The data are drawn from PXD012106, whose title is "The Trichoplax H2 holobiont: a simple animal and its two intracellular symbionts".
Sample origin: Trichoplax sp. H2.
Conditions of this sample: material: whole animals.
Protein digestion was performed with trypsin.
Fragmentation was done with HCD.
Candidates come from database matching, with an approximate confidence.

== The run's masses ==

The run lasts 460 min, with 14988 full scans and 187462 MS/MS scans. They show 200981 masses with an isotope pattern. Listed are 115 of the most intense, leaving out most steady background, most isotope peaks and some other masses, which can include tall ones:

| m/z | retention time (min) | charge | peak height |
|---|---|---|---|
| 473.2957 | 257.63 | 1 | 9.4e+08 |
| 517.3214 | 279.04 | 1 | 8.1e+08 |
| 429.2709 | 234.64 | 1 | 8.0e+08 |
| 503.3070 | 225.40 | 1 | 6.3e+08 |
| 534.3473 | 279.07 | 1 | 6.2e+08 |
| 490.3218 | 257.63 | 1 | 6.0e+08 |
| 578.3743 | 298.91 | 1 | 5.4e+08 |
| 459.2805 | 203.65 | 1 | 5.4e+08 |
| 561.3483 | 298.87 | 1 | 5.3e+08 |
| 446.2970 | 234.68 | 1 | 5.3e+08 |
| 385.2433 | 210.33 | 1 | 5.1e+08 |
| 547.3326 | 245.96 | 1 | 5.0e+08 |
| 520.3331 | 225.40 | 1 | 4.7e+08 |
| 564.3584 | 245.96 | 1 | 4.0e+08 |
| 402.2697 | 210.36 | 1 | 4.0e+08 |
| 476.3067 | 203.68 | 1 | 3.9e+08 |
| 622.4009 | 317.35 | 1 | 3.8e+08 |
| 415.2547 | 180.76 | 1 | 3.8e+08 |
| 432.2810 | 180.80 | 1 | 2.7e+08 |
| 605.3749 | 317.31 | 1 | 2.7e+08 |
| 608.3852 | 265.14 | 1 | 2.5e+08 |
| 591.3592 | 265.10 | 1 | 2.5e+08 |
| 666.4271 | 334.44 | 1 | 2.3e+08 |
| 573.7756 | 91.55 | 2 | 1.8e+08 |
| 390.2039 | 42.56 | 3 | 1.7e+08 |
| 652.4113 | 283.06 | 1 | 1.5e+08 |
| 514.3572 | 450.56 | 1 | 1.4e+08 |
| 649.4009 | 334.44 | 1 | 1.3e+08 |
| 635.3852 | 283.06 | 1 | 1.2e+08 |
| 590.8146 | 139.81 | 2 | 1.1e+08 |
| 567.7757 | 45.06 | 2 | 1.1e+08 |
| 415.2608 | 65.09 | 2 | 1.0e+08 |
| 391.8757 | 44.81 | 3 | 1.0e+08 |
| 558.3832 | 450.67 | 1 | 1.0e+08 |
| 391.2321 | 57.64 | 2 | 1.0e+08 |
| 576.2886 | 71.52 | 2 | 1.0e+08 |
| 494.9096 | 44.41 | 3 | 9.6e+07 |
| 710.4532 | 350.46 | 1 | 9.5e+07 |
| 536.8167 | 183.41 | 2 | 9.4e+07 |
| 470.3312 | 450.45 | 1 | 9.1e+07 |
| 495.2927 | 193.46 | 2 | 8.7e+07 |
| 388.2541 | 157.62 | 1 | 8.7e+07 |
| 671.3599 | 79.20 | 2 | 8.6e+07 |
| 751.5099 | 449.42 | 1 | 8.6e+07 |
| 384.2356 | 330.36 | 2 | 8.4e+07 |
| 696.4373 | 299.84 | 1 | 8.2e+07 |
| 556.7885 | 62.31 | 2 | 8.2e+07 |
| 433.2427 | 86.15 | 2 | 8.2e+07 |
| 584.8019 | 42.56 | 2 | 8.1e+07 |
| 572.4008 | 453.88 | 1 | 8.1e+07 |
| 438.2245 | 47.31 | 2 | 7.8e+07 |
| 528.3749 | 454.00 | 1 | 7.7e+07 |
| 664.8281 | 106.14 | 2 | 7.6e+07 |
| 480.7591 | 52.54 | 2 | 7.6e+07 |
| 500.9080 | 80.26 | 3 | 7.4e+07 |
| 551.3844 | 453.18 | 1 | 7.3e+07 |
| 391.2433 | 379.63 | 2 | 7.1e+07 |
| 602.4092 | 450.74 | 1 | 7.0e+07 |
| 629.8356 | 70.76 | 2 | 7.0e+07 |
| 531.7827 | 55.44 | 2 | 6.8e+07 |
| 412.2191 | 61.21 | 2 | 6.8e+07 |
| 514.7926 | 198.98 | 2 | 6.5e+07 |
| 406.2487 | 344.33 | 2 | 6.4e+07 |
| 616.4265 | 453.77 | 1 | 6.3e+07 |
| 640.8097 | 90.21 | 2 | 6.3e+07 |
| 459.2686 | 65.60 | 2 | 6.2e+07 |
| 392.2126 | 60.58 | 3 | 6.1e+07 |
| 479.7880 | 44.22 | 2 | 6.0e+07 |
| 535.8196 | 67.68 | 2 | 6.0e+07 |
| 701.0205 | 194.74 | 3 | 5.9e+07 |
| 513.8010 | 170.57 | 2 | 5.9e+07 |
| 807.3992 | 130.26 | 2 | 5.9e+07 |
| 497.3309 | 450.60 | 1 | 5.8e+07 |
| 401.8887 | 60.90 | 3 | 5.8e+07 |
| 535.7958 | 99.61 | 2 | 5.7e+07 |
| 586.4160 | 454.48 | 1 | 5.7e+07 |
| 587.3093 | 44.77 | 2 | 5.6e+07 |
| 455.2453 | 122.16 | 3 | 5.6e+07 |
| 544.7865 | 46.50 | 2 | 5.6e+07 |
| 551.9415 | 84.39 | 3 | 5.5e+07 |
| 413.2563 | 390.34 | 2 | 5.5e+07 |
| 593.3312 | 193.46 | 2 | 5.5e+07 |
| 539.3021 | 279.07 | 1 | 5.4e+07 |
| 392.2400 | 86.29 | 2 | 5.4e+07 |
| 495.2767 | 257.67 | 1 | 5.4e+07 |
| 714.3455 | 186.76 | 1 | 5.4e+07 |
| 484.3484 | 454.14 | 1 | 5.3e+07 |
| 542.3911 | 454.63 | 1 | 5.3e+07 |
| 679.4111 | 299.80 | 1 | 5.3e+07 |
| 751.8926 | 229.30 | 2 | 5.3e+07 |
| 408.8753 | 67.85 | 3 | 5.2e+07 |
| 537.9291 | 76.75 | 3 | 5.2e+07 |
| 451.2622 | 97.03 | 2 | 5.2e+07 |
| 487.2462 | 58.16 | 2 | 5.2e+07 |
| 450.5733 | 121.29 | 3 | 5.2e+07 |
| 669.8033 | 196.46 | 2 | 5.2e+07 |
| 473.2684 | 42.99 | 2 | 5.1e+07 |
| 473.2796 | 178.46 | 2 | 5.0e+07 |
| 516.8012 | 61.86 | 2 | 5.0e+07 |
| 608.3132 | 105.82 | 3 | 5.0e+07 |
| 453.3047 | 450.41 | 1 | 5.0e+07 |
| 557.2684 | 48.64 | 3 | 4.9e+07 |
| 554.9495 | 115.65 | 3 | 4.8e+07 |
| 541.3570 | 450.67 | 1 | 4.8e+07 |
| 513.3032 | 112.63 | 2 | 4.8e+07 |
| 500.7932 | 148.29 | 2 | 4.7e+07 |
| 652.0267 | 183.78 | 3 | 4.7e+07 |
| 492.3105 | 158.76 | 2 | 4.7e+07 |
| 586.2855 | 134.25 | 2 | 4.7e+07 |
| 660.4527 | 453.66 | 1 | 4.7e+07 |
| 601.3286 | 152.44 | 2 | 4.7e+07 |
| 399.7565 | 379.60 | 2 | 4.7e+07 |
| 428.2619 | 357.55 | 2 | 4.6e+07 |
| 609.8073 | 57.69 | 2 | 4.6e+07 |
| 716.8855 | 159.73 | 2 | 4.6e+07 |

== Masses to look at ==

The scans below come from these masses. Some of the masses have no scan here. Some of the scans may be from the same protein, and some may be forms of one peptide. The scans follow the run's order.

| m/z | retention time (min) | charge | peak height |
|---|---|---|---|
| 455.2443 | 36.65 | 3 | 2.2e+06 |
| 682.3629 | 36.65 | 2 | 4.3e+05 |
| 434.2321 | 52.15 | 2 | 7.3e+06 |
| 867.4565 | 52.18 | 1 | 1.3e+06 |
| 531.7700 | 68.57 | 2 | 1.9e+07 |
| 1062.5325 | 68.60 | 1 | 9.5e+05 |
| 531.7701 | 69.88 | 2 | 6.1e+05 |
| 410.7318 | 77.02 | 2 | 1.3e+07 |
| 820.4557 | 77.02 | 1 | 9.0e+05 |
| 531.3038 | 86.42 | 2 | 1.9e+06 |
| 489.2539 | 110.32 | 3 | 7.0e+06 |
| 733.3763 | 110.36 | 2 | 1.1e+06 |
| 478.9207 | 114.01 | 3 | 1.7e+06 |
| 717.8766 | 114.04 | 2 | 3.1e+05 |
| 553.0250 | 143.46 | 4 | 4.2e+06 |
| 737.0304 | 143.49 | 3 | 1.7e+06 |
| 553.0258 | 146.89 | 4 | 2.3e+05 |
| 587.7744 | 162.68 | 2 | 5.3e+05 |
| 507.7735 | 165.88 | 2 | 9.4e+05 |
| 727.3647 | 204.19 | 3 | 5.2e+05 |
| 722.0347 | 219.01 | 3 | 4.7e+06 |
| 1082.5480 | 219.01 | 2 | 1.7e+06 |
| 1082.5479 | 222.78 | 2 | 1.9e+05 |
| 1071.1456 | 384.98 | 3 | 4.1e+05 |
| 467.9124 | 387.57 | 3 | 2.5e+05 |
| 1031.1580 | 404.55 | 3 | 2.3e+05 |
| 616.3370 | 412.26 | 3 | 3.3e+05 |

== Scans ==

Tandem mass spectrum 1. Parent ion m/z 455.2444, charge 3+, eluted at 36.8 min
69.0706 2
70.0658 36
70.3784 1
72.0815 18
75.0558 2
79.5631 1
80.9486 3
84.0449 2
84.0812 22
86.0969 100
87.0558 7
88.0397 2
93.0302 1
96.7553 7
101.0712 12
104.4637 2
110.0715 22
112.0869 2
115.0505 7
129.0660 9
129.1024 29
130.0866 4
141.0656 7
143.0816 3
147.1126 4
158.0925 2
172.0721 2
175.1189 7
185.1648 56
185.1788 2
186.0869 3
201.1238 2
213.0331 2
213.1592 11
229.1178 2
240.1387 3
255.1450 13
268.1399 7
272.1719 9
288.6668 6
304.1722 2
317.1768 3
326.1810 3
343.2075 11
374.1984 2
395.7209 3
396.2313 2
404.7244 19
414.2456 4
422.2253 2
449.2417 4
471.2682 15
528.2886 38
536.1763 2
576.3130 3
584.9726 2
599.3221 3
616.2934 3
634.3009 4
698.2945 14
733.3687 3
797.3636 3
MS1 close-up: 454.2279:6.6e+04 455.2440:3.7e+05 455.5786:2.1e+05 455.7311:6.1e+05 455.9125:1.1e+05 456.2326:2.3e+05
Peak identities: 70.0658: P immonium | 84.0449: a1 | 84.0812: K-NH3 immonium | 101.0712: Q immonium | 112.0869: R-NH3 immonium | 158.0925: y1-NH3 | 172.0721: int. GGG | 175.1189: y1 | 186.0869: int. GGA | 255.1450: y2-NH3 | 268.1399: b2 | 272.1719: y2 | 288.6668: b5-H2O^2 | 317.1768: b6-H2O^2 | 326.1810: b6^2 | 343.2075: y3 | 374.1984: b8-H2O^2 | 396.2313: b3 | 414.2456: y4 | 449.2417: prec-H2O^3 | 471.2682: y5 | 528.2886: y6 | 599.3221: y7
Suggested sequence: [Gln->pyro-Glu]-QRKPTGGGAGGAAPR
Estimated confidence: almost certain, 99%

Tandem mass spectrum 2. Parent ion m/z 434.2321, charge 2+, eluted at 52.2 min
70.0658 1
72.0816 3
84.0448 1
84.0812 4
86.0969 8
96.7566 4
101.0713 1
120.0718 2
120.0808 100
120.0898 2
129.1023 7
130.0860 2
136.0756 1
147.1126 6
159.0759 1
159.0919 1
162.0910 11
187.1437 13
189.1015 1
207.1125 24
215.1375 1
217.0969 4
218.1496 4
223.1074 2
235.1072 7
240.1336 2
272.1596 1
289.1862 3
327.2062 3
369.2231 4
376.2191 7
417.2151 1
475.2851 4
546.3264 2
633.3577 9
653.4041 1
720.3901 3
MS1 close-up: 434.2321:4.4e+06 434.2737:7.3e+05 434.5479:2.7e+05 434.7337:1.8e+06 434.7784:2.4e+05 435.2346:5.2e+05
Peak identities: 72.0816: V immonium | 84.0812: K-NH3 immonium | 120.0808: F immonium | 129.1023: y1-H2O | 130.0860: y1-NH3 | 147.1126: y1 | 159.0759: int. SA | 207.1125: a2 | 217.0969: b2-H2O | 218.1496: y2 | 235.1072: b2 | 272.1596: y3-NH3 | 289.1862: y3 | 376.2191: y4 | 475.2851: y5 | 546.3264: y6 | 633.3577: y7 | 720.3901: y8
Suggested sequence: FSSAVSAAK
Estimated confidence: almost certain, 99%

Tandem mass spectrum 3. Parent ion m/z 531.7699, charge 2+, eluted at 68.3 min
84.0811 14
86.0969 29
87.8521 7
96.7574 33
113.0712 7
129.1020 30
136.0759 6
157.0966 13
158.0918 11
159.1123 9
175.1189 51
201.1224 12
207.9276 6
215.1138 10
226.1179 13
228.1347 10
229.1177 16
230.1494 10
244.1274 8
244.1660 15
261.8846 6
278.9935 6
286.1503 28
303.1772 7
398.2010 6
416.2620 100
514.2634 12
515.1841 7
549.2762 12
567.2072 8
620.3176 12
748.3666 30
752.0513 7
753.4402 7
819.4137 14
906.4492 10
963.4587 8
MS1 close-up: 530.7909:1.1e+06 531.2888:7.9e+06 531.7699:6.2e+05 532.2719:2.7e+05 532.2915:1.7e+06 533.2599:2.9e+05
Peak identities: 129.1020: a2 | 157.0966: b2 | 158.0918: y1-NH3 | 175.1189: y1 | 226.1179: b3-H2O | 244.1274: b3 | 514.2634: b7 | 549.2762: y4 | 620.3176: y5 | 748.3666: y7 | 819.4137: y8 | 906.4492: y9 | 963.4587: y10
Suggested sequence: VGSAGAATSWR
Estimated confidence: almost certain, 99%

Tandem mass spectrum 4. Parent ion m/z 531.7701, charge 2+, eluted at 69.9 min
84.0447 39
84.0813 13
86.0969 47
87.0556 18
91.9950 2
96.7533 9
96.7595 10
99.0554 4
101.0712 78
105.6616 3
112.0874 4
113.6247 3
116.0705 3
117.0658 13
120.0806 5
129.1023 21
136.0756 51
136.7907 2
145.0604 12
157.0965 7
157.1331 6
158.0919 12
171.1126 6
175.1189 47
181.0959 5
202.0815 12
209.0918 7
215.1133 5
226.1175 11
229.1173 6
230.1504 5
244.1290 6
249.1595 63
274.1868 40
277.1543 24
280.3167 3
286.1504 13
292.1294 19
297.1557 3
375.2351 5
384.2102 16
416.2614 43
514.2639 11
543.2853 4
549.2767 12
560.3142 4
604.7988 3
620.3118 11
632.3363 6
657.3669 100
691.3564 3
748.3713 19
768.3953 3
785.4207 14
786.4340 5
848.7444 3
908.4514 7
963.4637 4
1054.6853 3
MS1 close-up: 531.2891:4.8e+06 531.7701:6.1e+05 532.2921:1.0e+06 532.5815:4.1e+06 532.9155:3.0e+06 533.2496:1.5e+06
Same precursor as scan 3, but 2 min later. The peaks in common include scan 3's b2, b3, b7, y1, y4, y5, y7 and y10.
Peak identities: 112.0874: R-NH3 immonium | 129.1023: a2 | 157.0965: b2 | 158.0919: y1-NH3 | 175.1189: y1 | 226.1175: b3-H2O | 244.1290: b3 | 297.1557: b4-H2O | 514.2639: b7 | 549.2767: y4 | 620.3118: y5 | 691.3564: y6 | 748.3713: y7 | 963.4637: y10
Suggested sequence: VGSAGAATSWR
Estimated confidence: almost certain, 99%

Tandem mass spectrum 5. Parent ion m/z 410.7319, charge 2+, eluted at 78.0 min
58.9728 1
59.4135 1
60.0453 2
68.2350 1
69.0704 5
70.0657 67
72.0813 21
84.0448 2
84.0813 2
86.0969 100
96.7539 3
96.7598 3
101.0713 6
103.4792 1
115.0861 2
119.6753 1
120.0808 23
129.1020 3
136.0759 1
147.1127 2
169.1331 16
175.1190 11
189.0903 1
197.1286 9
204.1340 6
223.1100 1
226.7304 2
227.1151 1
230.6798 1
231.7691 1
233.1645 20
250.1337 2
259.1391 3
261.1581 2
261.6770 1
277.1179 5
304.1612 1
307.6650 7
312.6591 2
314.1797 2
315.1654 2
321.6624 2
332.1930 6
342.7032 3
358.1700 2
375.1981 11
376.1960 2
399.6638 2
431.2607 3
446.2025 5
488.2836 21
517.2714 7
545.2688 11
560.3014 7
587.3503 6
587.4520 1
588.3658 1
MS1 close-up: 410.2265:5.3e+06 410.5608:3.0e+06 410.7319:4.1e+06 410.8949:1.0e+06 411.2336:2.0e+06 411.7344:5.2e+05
Peak identities: 72.0813: V immonium | 84.0448: E-H2O immonium | 84.0813: K-NH3 immonium | 86.0969: L/I immonium | 101.0713: Q immonium | 120.0808: F immonium | 129.1020: y1-H2O | 147.1127: y1 | 204.1340: y2 | 233.1645: a2 | 261.1581: b2 | 277.1179: int. FE | 314.1797: y3-H2O | 315.1654: y3-NH3 | 332.1930: y3 | 431.2607: y4 | 560.3014: y5
Suggested sequence: IFEVQGK
Estimated confidence: highly likely, 95%

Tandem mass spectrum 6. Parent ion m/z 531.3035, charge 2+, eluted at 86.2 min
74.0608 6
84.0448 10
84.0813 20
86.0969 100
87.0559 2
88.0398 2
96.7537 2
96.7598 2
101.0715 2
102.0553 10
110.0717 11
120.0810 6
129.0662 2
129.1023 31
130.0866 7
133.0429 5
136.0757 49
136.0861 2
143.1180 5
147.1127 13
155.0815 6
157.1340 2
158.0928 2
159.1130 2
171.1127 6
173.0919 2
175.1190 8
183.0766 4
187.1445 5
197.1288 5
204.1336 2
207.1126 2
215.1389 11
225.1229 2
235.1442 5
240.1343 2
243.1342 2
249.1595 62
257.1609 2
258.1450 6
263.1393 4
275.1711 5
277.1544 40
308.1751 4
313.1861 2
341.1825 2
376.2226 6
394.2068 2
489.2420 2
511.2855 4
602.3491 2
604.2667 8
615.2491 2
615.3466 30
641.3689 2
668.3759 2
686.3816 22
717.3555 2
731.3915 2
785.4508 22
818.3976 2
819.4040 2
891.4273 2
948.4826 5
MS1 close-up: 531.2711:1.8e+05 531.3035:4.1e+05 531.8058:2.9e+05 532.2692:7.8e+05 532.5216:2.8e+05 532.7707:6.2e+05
Peak identities: 84.0448: Q-NH3 immonium | 84.0813: K-NH3 immonium | 86.0969: L/I immonium | 101.0715: Q immonium | 129.1023: y1-H2O | 130.0866: y1-NH3 | 136.0757: Y immonium | 143.1180: int. VA-CO | 147.1127: y1 | 171.1127: int. VA | 235.1442: int. YV-CO | 249.1595: a2 | 257.1609: y2-H2O | 258.1450: y2-NH3 | 263.1393: int. YV | 275.1711: y2 | 277.1544: b2 | 308.1751: y6^2 | 341.1825: int. PSGV | 376.2226: b3 | 615.3466: y6 | 668.3759: y7-H2O | 686.3816: y7 | 785.4508: y8
Suggested sequence: IYVAPSGVQK
Estimated confidence: almost certain, 99%

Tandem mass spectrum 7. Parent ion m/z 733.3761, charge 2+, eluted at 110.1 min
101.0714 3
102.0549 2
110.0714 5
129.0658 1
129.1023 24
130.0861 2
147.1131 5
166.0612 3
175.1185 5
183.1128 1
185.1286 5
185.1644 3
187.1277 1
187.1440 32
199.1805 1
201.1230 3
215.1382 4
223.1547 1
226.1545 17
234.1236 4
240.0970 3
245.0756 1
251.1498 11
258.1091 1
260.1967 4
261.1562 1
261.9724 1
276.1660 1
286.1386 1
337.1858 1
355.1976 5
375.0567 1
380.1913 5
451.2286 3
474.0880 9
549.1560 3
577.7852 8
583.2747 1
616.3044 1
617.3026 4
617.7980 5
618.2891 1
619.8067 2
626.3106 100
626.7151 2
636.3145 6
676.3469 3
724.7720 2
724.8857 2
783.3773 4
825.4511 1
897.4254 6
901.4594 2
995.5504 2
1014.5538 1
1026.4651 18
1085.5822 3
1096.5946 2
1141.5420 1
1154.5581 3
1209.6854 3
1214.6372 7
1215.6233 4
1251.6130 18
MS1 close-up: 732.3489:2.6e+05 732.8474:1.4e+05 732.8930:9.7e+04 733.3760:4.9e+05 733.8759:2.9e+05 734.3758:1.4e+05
Peak identities: 102.0549: E immonium | 175.1185: y1 | 187.1440: a2 | 215.1382: b2 | 226.1545: int. PK | 276.1660: y2 | 337.1858: int. PKE-H2O | 355.1976: int. PKE | 577.7852: y9^2 | 616.3044: int. PKENF | 617.3026: y10-H2O^2 | 617.7980: y10-NH3^2 | 626.3106: y10^2 | 636.3145: y5 | 783.3773: y6 | 897.4254: y7 | 1026.4651: y8 | 1154.5581: y9 | 1251.6130: y10
Suggested sequence: TIPKENFSC[Carbamidomethyl]LTR
Estimated confidence: almost certain, 99%

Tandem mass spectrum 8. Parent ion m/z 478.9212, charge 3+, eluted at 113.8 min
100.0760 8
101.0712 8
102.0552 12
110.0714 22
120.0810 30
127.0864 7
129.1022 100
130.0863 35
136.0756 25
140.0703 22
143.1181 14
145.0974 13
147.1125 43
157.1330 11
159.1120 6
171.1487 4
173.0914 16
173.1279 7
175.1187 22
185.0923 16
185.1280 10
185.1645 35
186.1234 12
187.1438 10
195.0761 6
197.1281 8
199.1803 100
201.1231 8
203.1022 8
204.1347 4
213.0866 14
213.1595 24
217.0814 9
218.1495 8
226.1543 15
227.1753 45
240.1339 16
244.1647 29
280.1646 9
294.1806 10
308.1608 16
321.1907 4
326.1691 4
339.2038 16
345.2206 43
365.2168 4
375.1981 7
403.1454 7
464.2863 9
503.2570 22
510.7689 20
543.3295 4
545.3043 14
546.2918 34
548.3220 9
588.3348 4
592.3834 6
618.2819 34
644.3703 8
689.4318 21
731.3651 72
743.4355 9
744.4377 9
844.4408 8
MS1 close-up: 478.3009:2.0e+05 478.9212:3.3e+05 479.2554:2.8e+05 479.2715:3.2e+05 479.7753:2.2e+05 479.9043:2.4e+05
Peak identities: 102.0552: a1 | 120.0810: F immonium | 129.1022: y1-H2O | 130.0863: y1-NH3 | 147.1125: y1 | 203.1022: a2 | 213.0866: b2-H2O | 294.1806: y2 | 326.1691: b3-H2O | 345.2206: y6^2 | 365.2168: y3 | 403.1454: int. ATDD | 464.2863: y4 | 510.7689: y9^2 | 543.3295: int. PKVAF | 546.2918: y10^2 | 592.3834: y5 | 689.4318: y6
Suggested sequence: ETIATDDPKVAFK
Estimated confidence: almost certain, 99%

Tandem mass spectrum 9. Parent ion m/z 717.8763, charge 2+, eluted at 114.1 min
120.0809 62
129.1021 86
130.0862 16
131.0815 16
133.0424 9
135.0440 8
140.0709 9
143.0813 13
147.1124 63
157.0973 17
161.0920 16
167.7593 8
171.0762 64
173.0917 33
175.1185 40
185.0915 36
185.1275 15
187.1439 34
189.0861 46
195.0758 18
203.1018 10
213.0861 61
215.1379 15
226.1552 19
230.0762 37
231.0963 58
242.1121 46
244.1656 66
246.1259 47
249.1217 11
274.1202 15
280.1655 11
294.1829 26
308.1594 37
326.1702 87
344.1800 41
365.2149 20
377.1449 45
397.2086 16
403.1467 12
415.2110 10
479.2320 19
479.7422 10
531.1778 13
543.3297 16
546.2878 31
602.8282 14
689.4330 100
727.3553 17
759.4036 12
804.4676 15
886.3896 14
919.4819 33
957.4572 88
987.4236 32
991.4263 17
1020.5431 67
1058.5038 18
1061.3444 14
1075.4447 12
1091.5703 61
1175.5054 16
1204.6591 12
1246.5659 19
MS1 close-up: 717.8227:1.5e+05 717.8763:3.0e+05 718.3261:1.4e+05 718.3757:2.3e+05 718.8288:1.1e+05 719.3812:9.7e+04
Same neutral mass as scan 8, in a different charge state and at about the same time. Recurring here: scan 8's y1, y2, y3, y6 and y10^2.
Peak identities: 120.0809: F immonium | 129.1021: y1-H2O | 130.0862: y1-NH3 | 147.1124: y1 | 173.0917: int. AT | 185.1275: int. IA | 187.1439: int. TI-CO | 203.1018: a2 | 213.0861: b2-H2O | 215.1379: int. TI | 226.1552: int. PK | 231.0963: b2 | 294.1829: y2 | 326.1702: b3-H2O | 344.1800: b3 | 365.2149: y3 | 397.2086: b4-H2O | 403.1467: int. ATDD | 415.2110: b4 | 543.3297: int. PKVAF | 546.2878: y10^2 | 602.8282: y11^2 | 689.4330: y6 | 804.4676: y7 | 919.4819: y8 | 1020.5431: y9 | 1091.5703: y10 | 1204.6591: y11
Suggested sequence: ETIATDDPKVAFK
Estimated confidence: almost certain, 99%

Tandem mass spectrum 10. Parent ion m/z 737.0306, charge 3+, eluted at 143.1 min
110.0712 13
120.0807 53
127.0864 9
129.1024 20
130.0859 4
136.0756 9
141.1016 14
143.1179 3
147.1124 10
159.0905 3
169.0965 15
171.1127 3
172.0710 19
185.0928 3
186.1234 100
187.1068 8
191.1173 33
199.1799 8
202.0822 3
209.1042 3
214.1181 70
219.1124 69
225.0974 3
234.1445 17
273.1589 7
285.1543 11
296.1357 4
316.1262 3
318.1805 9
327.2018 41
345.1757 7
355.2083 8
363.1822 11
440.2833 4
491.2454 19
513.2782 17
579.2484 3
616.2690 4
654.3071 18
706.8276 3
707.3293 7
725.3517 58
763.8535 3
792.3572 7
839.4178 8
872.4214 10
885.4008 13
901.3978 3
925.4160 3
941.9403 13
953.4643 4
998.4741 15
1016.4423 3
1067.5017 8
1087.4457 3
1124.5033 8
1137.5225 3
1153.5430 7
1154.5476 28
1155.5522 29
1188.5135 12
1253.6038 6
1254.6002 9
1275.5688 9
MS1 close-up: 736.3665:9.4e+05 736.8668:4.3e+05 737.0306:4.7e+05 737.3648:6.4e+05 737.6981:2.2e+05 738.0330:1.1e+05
Peak identities: 110.0712: H immonium | 120.0807: F immonium | 129.1024: y1-H2O | 130.0859: y1-NH3 | 147.1124: y1 | 159.0905: W immonium | 172.0710: int. GN | 186.1234: a2 | 209.1042: int. HA | 214.1181: b2 | 225.0974: int. HS | 296.1357: int. ASH | 327.2018: b3 | 355.2083: y3 | 363.1822: y7^2 | 440.2833: b4 | 513.2782: y5 | 579.2484: int. PDASHA | 706.8276: y13^2 | 725.3517: y7 | 763.8535: y14^2 | 792.3572: y15^2 | 872.4214: y8 | 885.4008: y16^2 | 941.9403: y17^2 | 998.4741: y18^2
Suggested sequence: NVIIWGNHSSTQFPDASHAK
Estimated confidence: almost certain, 99%
Likely also present: FAVSNNIAYGAESK (2+, m/z 735.86): 219.1124: b2 | 234.1445: y2 | 318.1805: b3 | 491.2454: y5 | 654.3071: y6 | 1153.5430: y11

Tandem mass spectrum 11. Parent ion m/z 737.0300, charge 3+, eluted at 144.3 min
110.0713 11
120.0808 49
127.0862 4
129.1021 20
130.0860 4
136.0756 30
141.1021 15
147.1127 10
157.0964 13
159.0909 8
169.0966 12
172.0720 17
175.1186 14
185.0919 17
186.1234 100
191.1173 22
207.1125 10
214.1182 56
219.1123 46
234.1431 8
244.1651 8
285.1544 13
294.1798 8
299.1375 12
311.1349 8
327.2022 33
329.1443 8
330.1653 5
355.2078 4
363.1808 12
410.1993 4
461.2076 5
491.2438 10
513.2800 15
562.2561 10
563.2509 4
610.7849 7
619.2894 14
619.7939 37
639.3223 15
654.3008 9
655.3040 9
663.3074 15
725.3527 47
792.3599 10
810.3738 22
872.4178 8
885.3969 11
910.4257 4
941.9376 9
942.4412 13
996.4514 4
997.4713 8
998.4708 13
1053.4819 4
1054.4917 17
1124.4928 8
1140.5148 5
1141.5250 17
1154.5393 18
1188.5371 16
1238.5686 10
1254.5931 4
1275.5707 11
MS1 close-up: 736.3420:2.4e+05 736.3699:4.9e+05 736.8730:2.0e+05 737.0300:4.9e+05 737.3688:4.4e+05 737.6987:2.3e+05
Same precursor as scan 10. Recurring here: scan 10's y5, y7, y7^2, y8, y15^2, y16^2, y17^2 and y18^2.
Peak identities: 110.0713: H immonium | 120.0808: F immonium | 129.1021: y1-H2O | 130.0860: y1-NH3 | 147.1127: y1 | 159.0909: W immonium | 172.0720: int. GN | 186.1234: a2 | 214.1182: b2 | 327.2022: b3 | 355.2078: y3 | 363.1808: y7^2 | 513.2800: y5 | 725.3527: y7 | 792.3599: y15^2 | 872.4178: y8 | 885.3969: y16^2 | 941.9376: y17^2 | 942.4412: y17^2 13C | 998.4708: y18^2
Suggested sequence: NVIIWGNHSSTQFPDASHAK
Estimated confidence: highly likely, 90%

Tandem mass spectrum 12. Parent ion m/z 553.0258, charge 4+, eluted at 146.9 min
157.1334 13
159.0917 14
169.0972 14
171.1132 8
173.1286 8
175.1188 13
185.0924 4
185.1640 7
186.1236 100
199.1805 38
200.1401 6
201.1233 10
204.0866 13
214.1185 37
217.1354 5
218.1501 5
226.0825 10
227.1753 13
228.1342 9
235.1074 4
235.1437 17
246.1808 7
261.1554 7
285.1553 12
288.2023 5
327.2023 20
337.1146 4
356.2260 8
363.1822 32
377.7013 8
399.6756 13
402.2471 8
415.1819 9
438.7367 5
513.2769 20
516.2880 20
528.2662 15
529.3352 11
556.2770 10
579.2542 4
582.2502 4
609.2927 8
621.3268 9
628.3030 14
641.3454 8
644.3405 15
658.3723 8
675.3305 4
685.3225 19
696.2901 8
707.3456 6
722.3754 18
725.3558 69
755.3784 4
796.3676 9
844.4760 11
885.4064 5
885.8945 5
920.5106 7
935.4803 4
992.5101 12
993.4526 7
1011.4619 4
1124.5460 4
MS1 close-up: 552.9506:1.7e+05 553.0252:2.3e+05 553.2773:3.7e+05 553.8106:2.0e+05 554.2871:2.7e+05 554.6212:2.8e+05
Same neutral mass as scan 10, in a different charge state, but 4 min later. The peaks in common include scan 10's b2, b3, y5, y7, y7^2 and y16^2.
Peak identities: 159.0917: W immonium | 186.1236: a2 | 200.1401: y2-H2O | 201.1233: y2-NH3 | 214.1185: b2 | 218.1501: y2 | 327.2023: b3 | 363.1822: y7^2 | 513.2769: y5 | 579.2542: int. PDASHA | 628.3030: y6 | 707.3456: y7-H2O | 725.3558: y7 | 885.4064: y16^2
Suggested sequence: NVIIWGNHSSTQFPDASHAK
Estimated confidence: highly likely, 90%

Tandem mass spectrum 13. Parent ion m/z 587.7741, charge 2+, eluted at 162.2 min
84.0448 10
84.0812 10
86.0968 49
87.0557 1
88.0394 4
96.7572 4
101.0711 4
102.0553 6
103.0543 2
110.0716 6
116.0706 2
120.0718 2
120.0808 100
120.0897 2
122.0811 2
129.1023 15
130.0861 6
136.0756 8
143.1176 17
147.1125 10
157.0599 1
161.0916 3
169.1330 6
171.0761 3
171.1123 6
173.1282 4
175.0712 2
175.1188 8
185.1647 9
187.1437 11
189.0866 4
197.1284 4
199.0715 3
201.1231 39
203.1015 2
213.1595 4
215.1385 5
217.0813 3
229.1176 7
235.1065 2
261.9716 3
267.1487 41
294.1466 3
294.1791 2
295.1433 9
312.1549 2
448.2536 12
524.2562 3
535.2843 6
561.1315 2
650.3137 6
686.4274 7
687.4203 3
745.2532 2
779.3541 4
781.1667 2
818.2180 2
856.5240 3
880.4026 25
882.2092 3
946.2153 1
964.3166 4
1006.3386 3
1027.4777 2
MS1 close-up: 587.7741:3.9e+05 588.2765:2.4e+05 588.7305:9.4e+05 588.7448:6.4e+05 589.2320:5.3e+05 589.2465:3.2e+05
Peak identities: 84.0448: E-H2O immonium | 84.0812: K-NH3 immonium | 88.0394: D immonium | 102.0553: E immonium | 120.0808: F immonium | 129.1023: y1-H2O | 130.0861: y1-NH3 | 147.1125: y1 | 267.1487: a2 | 294.1791: y2 | 295.1433: b2 | 448.2536: y4 | 535.2843: y5 | 650.3137: y6 | 779.3541: y7 | 880.4026: y8 | 1027.4777: y9
Suggested sequence: FFTEDSPGFK
Estimated confidence: almost certain, 99%

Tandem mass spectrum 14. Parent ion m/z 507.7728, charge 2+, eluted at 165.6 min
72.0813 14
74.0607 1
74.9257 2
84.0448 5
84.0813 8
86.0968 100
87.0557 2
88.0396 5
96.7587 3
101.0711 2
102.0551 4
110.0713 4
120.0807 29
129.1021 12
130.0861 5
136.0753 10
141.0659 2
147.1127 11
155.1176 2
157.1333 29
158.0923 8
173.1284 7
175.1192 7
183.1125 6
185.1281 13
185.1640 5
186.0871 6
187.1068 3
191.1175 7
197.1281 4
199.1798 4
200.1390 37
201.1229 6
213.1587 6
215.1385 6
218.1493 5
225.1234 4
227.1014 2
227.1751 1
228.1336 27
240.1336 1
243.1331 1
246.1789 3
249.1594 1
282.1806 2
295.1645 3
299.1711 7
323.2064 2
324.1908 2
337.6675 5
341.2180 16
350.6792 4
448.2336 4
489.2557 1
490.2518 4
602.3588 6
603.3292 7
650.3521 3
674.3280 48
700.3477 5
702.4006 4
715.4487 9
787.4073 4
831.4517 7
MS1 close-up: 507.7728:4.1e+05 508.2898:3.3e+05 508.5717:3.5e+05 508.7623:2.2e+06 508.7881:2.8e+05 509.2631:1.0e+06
Peak identities: 84.0448: E-H2O immonium | 86.0968: L/I immonium | 87.0557: a1 | 102.0551: E immonium | 158.0923: y1-NH3 | 175.1192: y1 | 199.1798: int. LI-CO | 200.1390: a2 | 215.1385: int. EI-CO | 225.1234: int. EI-H2O | 227.1014: int. PE | 227.1751: int. LI | 228.1336: b2 | 243.1331: int. EI | 323.2064: b3-H2O | 324.1908: b3-NH3 | 337.6675: y5^2 | 341.2180: b3 | 448.2336: y3 | 674.3280: y5 | 787.4073: y6
Suggested sequence: NLIPEIC[Carbamidomethyl]R
Estimated confidence: highly likely, 90%

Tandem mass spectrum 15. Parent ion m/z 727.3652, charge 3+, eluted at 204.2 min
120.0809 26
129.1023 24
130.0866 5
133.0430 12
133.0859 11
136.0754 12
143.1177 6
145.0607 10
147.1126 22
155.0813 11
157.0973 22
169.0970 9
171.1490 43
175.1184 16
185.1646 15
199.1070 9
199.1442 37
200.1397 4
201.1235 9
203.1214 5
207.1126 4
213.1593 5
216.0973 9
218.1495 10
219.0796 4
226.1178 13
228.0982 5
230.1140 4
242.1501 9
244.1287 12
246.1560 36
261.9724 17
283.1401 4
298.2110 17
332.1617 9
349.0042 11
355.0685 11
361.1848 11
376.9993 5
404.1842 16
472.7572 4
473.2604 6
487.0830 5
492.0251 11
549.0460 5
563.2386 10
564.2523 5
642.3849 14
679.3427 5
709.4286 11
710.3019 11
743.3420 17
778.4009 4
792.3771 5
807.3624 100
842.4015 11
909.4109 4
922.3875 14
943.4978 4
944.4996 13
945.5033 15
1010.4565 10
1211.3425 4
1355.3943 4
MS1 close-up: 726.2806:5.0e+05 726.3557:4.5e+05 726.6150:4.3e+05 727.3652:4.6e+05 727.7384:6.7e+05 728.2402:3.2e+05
Peak identities: 129.1023: y1-H2O | 130.0866: y1-NH3 | 133.0430: C(cam) immonium | 136.0754: Y immonium | 147.1126: y1 | 171.1490: a2 | 199.1442: b2 | 200.1397: y2-H2O | 201.1235: y2-NH3 | 218.1495: y2 | 283.1401: int. NPA | 298.2110: b3 | 679.3427: y6-CH4SO | 743.3420: y6 | 842.4015: y7
Suggested sequence: VVVVGNPANTNC[Carbamidomethyl]LVM[Oxidation]SQYAK
Estimated confidence: highly likely, 90%

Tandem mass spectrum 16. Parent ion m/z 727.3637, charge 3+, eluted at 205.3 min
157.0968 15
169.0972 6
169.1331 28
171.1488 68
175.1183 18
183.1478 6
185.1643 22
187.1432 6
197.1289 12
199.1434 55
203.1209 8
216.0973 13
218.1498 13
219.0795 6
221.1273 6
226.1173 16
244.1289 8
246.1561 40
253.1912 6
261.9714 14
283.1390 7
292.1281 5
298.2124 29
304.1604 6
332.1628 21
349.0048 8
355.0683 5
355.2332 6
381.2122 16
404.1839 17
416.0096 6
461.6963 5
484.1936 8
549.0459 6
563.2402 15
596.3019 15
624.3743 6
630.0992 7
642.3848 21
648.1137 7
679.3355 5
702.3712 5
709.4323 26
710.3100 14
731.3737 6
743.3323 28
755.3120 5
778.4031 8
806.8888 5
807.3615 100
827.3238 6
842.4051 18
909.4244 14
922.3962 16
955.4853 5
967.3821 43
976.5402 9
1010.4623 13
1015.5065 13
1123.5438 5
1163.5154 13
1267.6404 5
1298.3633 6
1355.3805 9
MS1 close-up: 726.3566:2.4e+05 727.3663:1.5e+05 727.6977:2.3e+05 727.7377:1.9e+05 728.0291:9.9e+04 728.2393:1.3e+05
Same precursor as scan 15. The peaks in common include scan 15's b2, b3, y2, y6 and y7.
Peak identities: 171.1488: a2 | 199.1434: b2 | 218.1498: y2 | 283.1390: int. NPA | 298.2124: b3 | 355.2332: int. VVVG | 381.2122: y3 | 596.3019: y5 | 679.3355: y6-CH4SO | 743.3323: y6 | 778.4031: y7-CH4SO | 842.4051: y7 | 955.4853: y8
Suggested sequence: VVVVGNPANTNC[Carbamidomethyl]LVM[Oxidation]SQYAK
Estimated confidence: highly likely, 90%

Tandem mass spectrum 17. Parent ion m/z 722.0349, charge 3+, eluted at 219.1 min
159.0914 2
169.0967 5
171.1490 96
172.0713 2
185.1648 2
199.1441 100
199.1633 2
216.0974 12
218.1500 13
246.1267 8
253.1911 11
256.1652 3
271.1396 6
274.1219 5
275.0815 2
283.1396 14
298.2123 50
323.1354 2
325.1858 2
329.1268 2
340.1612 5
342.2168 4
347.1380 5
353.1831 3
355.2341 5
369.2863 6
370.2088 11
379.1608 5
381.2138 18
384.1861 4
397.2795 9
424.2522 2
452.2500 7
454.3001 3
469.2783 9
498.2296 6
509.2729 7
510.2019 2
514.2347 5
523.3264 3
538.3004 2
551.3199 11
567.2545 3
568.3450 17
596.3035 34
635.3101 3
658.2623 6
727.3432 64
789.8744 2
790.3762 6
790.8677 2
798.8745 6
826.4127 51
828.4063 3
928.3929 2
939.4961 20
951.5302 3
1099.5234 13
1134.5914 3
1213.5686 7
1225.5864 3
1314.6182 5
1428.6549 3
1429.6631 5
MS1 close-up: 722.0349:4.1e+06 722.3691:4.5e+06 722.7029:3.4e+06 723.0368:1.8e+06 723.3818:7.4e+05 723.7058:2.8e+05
Against scan 16, the neutral mass is about 15.99 Da lighter. Recurring here: scan 16's b2, b3, y2, y3 and y5. Shifted by that mass: that scan's y6 to 727.3432, y7 to 826.4127, y8 to 939.4961.
Peak identities: 169.0967: int. PA | 171.1490: a2 | 172.0713: int. GN | 199.1441: b2 | 216.0974: int. NT | 218.1500: y2 | 246.1267: int. C[Carbamidomethyl]L-CO | 256.1652: int. VVG | 271.1396: int. VGN | 274.1219: int. C[Carbamidomethyl]L | 275.0815: int. NC[Carbamidomethyl] | 283.1396: int. NPA | 298.2123: b3 | 329.1268: int. MSQ-H2O | 340.1612: int. GNPA | 347.1380: int. MSQ | 355.2341: int. VVVG | 369.2863: a4 | 370.2088: int. VVGN | 379.1608: int. SQY | 381.2138: y3 | 384.1861: int. PANT | 397.2795: b4 | 454.3001: b5 | 498.2296: int. PANTN | 509.2729: y4 | 510.2019: int. MSQY | 551.3199: b6-NH3 | 568.3450: b6 | 596.3035: y5 | 658.2623: int. PANTNC[Carbamidomethyl] | 727.3432: y6 | 789.8744: y14-H2O^2 | 798.8745: y14^2 | 826.4127: y7 | 939.4961: y8 | 951.5302: b10 | 1099.5234: y9 | 1213.5686: y10 | 1314.6182: y11 | 1428.6549: y12
Suggested sequence: VVVVGNPANTNC[Carbamidomethyl]LVMSQYAK
Estimated confidence: almost certain, 99%

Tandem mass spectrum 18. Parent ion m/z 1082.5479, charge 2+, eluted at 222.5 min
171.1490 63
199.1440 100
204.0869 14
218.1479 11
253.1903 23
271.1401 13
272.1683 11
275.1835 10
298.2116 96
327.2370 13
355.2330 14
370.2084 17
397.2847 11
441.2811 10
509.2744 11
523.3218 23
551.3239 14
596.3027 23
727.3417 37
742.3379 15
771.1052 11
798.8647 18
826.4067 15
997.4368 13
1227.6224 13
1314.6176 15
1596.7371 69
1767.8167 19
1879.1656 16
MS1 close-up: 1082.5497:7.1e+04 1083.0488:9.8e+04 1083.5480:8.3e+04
The same neutral mass as scan 17, at another charge, but 3 min later. The peaks in common include that scan's b4, y2, y4, y5, y6, y7, y11 and y14^2.
Peak identities: 171.1490: a2 | 199.1440: b2 | 218.1479: y2 | 271.1401: int. VGN | 298.2116: b3 | 355.2330: int. VVVG | 370.2084: int. VVGN | 397.2847: b4 | 509.2744: y4 | 551.3239: b6-NH3 | 596.3027: y5 | 727.3417: y6 | 798.8647: y14^2 | 826.4067: y7 | 1314.6176: y11 | 1596.7371: y14 | 1767.8167: y16
Suggested sequence: VVVVGNPANTNC[Carbamidomethyl]LVMSQYAK
Estimated confidence: almost certain, 99%

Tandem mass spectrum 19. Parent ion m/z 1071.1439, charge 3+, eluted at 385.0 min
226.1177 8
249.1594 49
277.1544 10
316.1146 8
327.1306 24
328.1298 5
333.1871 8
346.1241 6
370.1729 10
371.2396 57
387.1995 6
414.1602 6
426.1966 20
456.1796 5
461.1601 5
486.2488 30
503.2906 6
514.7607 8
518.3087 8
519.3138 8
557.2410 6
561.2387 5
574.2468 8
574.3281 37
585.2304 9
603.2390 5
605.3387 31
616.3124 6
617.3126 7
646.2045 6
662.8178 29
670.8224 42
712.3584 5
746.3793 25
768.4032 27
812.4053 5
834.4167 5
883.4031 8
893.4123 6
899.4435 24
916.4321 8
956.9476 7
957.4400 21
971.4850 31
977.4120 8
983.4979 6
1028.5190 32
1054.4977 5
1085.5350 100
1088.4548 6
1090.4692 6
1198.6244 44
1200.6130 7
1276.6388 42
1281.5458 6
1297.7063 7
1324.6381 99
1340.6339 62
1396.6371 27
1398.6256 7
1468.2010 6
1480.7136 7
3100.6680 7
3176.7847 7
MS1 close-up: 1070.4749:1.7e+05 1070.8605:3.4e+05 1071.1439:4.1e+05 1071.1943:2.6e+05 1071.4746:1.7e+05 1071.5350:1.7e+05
Peak identities: 316.1146: b3 | 327.1306: int. PDN | 371.2396: y3 | 426.1966: int. VPDN | 518.3087: y4 | 519.3138: y4 13C | 557.2410: int. PDNVM | 585.2304: b5-H2O | 603.2390: b5 | 605.3387: y5 | 662.8178: y11^2 | 712.3584: y12^2 | 768.4032: y6 | 899.4435: y7 | 1088.4548: b10-H2O | 1324.6381: y11 | 1480.7136: y13
Suggested sequence: EGEWTSM[Oxidation]GVISDGNSYGVPDNVMYSFPVR as its M+2 isotope
Estimated confidence: more likely than not, 75%
Other candidates: EGEWTSM[Oxidation]GVISDGN[Deamidated]SYGVPDNVMYSFPVR as its M+1 isotope - less likely, 15%

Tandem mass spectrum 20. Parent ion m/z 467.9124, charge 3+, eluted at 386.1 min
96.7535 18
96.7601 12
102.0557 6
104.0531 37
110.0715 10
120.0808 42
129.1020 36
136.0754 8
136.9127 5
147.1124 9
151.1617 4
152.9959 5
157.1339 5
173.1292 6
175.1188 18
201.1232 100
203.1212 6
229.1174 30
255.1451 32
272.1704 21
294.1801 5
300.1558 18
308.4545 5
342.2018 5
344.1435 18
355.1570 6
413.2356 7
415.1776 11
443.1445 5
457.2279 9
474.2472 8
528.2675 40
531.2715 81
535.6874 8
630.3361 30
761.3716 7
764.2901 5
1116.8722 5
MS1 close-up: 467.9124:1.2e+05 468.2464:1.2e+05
Peak identities: 104.0531: M immonium | 175.1188: y1 | 201.1232: a2 | 229.1174: b2 | 255.1451: y2-NH3 | 272.1704: y2 | 300.1558: int. DLA | 342.2018: int. IDL | 344.1435: b3 | 413.2356: int. IDLA | 457.2279: b4 | 474.2472: y4 | 528.2675: b5 | 531.2715: y5 | 630.3361: y6 | 761.3716: y7
Suggested sequence: DIDLAIMVGAMPR
Estimated confidence: almost certain, 99%

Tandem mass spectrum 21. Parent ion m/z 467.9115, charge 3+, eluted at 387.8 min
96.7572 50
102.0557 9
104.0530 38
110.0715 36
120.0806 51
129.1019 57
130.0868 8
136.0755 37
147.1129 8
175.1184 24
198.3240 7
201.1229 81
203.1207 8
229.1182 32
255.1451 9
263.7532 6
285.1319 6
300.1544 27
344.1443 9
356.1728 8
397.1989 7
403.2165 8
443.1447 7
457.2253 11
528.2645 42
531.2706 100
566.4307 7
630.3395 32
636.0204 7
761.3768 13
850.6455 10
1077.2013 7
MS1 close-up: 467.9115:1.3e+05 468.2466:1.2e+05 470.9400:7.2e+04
The same precursor as scan 20, but 2 min later. The peaks in common include that scan's b2, b3, b4, b5, y1, y5, y6 and y7.
Peak identities: 104.0530: M immonium | 175.1184: y1 | 201.1229: a2 | 229.1182: b2 | 255.1451: y2-NH3 | 300.1544: int. DLA | 344.1443: b3 | 403.2165: y3 | 457.2253: b4 | 528.2645: b5 | 531.2706: y5 | 630.3395: y6 | 761.3768: y7
Suggested sequence: DIDLAIMVGAMPR
Estimated confidence: almost certain, 99%

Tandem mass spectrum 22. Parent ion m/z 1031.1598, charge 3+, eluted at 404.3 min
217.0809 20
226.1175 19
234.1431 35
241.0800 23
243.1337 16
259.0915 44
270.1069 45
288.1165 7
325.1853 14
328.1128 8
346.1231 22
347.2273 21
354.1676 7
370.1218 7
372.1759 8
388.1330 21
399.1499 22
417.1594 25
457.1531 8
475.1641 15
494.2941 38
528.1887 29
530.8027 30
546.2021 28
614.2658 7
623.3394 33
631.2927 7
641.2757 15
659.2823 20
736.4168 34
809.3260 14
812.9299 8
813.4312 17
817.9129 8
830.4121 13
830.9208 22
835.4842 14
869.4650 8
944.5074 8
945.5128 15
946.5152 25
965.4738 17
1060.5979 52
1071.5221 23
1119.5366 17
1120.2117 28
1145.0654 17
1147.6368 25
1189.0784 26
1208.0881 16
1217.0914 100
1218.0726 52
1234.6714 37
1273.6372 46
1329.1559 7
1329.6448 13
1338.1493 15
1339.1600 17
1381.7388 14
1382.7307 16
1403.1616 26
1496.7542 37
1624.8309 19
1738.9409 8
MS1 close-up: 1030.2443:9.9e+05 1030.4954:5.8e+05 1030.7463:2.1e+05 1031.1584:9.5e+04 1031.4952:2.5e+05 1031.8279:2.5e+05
Peak identities: 217.0809: int. SE | 226.1175: int. PQ | 234.1431: y2 | 241.0800: int. EE-H2O | 243.1337: int. EL | 259.0915: int. EE | 270.1069: b3-H2O | 288.1165: b3 | 325.1853: int. PQV | 328.1128: int. SEE-H2O | 346.1231: int. SEE | 347.2273: y3 | 370.1218: int. EEE-H2O | 372.1759: int. EEL | 388.1330: int. EEE | 399.1499: b4-H2O | 417.1594: b4 | 475.1641: int. SEEE | 494.2941: y4 | 528.1887: b5-H2O | 530.8027: y9^2 | 546.2021: b5 | 623.3394: y5 | 631.2927: a6 | 641.2757: b6-H2O | 659.2823: b6 | 736.4168: y6 | 812.9299: y14^2 | 835.4842: y7 | 869.4650: y15^2 | 946.5152: y8-NH3 | 1060.5979: y9 | 1071.5221: y19^2 | 1145.0654: y20^2 | 1147.6368: y10 | 1208.0881: y22-H2O^2 | 1217.0914: y22^2 | 1234.6714: y11 | 1273.6372: y23^2 | 1329.1559: y24-H2O^2 | 1329.6448: y24-NH3^2 | 1338.1493: y24^2 | 1381.7388: y12 | 1382.7307: y12 13C | 1496.7542: y13 | 1624.8309: y14
Suggested sequence: ASEEELGSFSSDDIKDFSSPQVIEFLSK
Estimated confidence: more likely than not, 75%

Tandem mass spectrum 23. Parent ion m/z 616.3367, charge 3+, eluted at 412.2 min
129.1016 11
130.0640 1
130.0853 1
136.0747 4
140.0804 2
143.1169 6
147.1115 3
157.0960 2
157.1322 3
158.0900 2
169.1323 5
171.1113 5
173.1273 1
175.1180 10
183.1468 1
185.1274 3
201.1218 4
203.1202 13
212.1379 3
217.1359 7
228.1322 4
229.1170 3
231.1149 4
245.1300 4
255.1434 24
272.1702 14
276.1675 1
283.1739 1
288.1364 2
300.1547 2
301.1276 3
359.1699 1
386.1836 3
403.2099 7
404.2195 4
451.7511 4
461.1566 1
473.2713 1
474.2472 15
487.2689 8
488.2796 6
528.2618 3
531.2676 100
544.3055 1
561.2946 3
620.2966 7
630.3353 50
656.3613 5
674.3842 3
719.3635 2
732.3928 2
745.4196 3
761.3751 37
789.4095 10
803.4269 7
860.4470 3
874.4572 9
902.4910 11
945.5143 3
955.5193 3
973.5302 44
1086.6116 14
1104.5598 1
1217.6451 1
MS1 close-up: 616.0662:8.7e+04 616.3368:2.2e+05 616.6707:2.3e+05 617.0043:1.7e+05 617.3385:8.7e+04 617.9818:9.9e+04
Against scan 20, the neutral mass is about 445.27 Da heavier. Shared peaks include scan 20's y1, y2, y4, y5, y6 and y7. Shifted by that mass: that scan's b2 to 674.3842 (b6 here), b3 to 789.4095 (b7 here), b4 to 902.4910 (b8 here), b5 to 973.5302 (b9 here).
Peak identities: 129.1016: int. VG-CO | 143.1169: a2 | 157.0960: int. VG | 157.1322: int. LA-CO | 158.0900: y1-NH3 | 171.1113: b2 | 175.1180: y1 | 185.1274: int. LA | 203.1202: int. MV-CO | 217.1359: int. IM-CO | 228.1322: int. VGA | 229.1170: y4-NH3^2 | 231.1149: int. MV | 245.1300: int. IM | 255.1434: y2-NH3 | 272.1702: y2 | 276.1675: int. FK | 288.1364: int. MVG | 300.1547: int. DLA | 359.1699: int. MVGA | 386.1836: y3-NH3 | 403.2099: y3 | 451.7511: b8^2 | 474.2472: y4 | 487.2689: b9^2 | 531.2676: y5 | 561.2946: b5 | 630.3353: y6 | 674.3842: b6 | 761.3751: y7 | 789.4095: b7 | 874.4572: y8 | 902.4910: b8 | 955.5193: b9-H2O | 973.5302: b9 | 1086.6116: b10 | 1217.6451: b11
Suggested sequence: VAFKDIDLAIMVGAMPR
Estimated confidence: almost certain, 99%

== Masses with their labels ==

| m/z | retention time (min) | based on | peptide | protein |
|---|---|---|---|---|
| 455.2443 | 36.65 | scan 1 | [Gln->pyro-Glu]-QRKPTGGGAGGAAPR | Protein transport protein Sec61 subunit beta (B3RRE1) |
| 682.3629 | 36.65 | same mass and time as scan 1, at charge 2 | [Gln->pyro-Glu]-QRKPTGGGAGGAAPR | Protein transport protein Sec61 subunit beta (B3RRE1) |
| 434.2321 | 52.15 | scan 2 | FSSAVSAAK | Malate dehydrogenase (B3S0L5) |
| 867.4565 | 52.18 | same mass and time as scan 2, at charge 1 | FSSAVSAAK | Malate dehydrogenase (B3S0L5) |
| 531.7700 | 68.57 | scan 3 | VGSAGAATSWR | Protein transport protein Sec61 subunit beta (B3RRE1) |
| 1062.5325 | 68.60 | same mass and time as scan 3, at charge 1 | VGSAGAATSWR | Protein transport protein Sec61 subunit beta (B3RRE1) |
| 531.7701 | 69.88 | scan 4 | VGSAGAATSWR | Protein transport protein Sec61 subunit beta (B3RRE1) |
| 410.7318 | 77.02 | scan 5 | IFEVQGK | Malate dehydrogenase (B3S0L5) |
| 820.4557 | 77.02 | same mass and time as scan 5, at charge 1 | IFEVQGK | Malate dehydrogenase (B3S0L5) |
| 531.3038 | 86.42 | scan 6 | IYVAPSGVQK | TRIADDRAFT_64275 |
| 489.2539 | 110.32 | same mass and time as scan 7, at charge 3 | TIPKENFSC[Carbamidomethyl]LTR | Malate dehydrogenase (B3S0L5) |
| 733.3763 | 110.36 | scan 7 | TIPKENFSC[Carbamidomethyl]LTR | Malate dehydrogenase (B3S0L5) |
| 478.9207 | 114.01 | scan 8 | ETIATDDPKVAFK | Malate dehydrogenase (B3S0L5) |
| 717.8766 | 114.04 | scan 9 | ETIATDDPKVAFK | Malate dehydrogenase (B3S0L5) |
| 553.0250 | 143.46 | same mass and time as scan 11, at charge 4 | NVIIWGNHSSTQFPDASHAK | Malate dehydrogenase (B3S0L5) |
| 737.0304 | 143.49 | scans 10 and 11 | NVIIWGNHSSTQFPDASHAK | Malate dehydrogenase (B3S0L5) |
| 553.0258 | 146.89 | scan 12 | NVIIWGNHSSTQFPDASHAK | Malate dehydrogenase (B3S0L5) |
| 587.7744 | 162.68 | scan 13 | FFTEDSPGFK | Protein transport protein Sec61 subunit beta (B3RRE1) |
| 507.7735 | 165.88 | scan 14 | NLIPEIC[Carbamidomethyl]R | TRIADDRAFT_64275 |
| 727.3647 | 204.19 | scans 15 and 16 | VVVVGNPANTNC[Carbamidomethyl]LVM[Oxidation]SQYAK | Malate dehydrogenase (B3S0L5) |
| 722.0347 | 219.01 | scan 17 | VVVVGNPANTNC[Carbamidomethyl]LVMSQYAK | Malate dehydrogenase (B3S0L5) |
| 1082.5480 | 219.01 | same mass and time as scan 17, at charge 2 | VVVVGNPANTNC[Carbamidomethyl]LVMSQYAK | Malate dehydrogenase (B3S0L5) |
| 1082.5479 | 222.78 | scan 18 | VVVVGNPANTNC[Carbamidomethyl]LVMSQYAK | Malate dehydrogenase (B3S0L5) |
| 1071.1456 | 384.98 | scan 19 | EGEWTSM[Oxidation]GVISDGNSYGVPDNVMYSFPVR as its M+2 isotope (uncertain) | Malate dehydrogenase (B3S0L5) |
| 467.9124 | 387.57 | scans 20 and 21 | DIDLAIMVGAMPR | Malate dehydrogenase (B3S0L5) |
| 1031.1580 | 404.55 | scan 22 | ASEEELGSFSSDDIKDFSSPQVIEFLSK (uncertain) | - |
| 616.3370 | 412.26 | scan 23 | VAFKDIDLAIMVGAMPR | Malate dehydrogenase (B3S0L5) |

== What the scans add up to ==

- Scans 1, 3, 4 and 13: 3 peptides of Protein transport protein Sec61 subunit beta (TRIADDRAFT_35611, B3RRE1, Trichoplax adhaerens). These scans cover residues 31-66 of its 95 residues.
- Scans 2, 5, 7, 8, 9, 10, 11, 12, 15, 16, 17, 18, 19, 20, 21 and 23: 9 peptides of Malate dehydrogenase (TRIADDRAFT_63987, B3S0L5, Trichoplax adhaerens). These scans cover residues 134-159, 175-181, 193-224, 247-266, 291-299 and 314-342 of its 385 residues.
- Scans 6 and 14: 2 peptides of Probable methylthioribulose-1-phosphate dehydratase (TRIADDRAFT_64275, B3S866, Trichoplax adhaerens). These scans cover residues 32-39 and 62-71 of its 236 residues.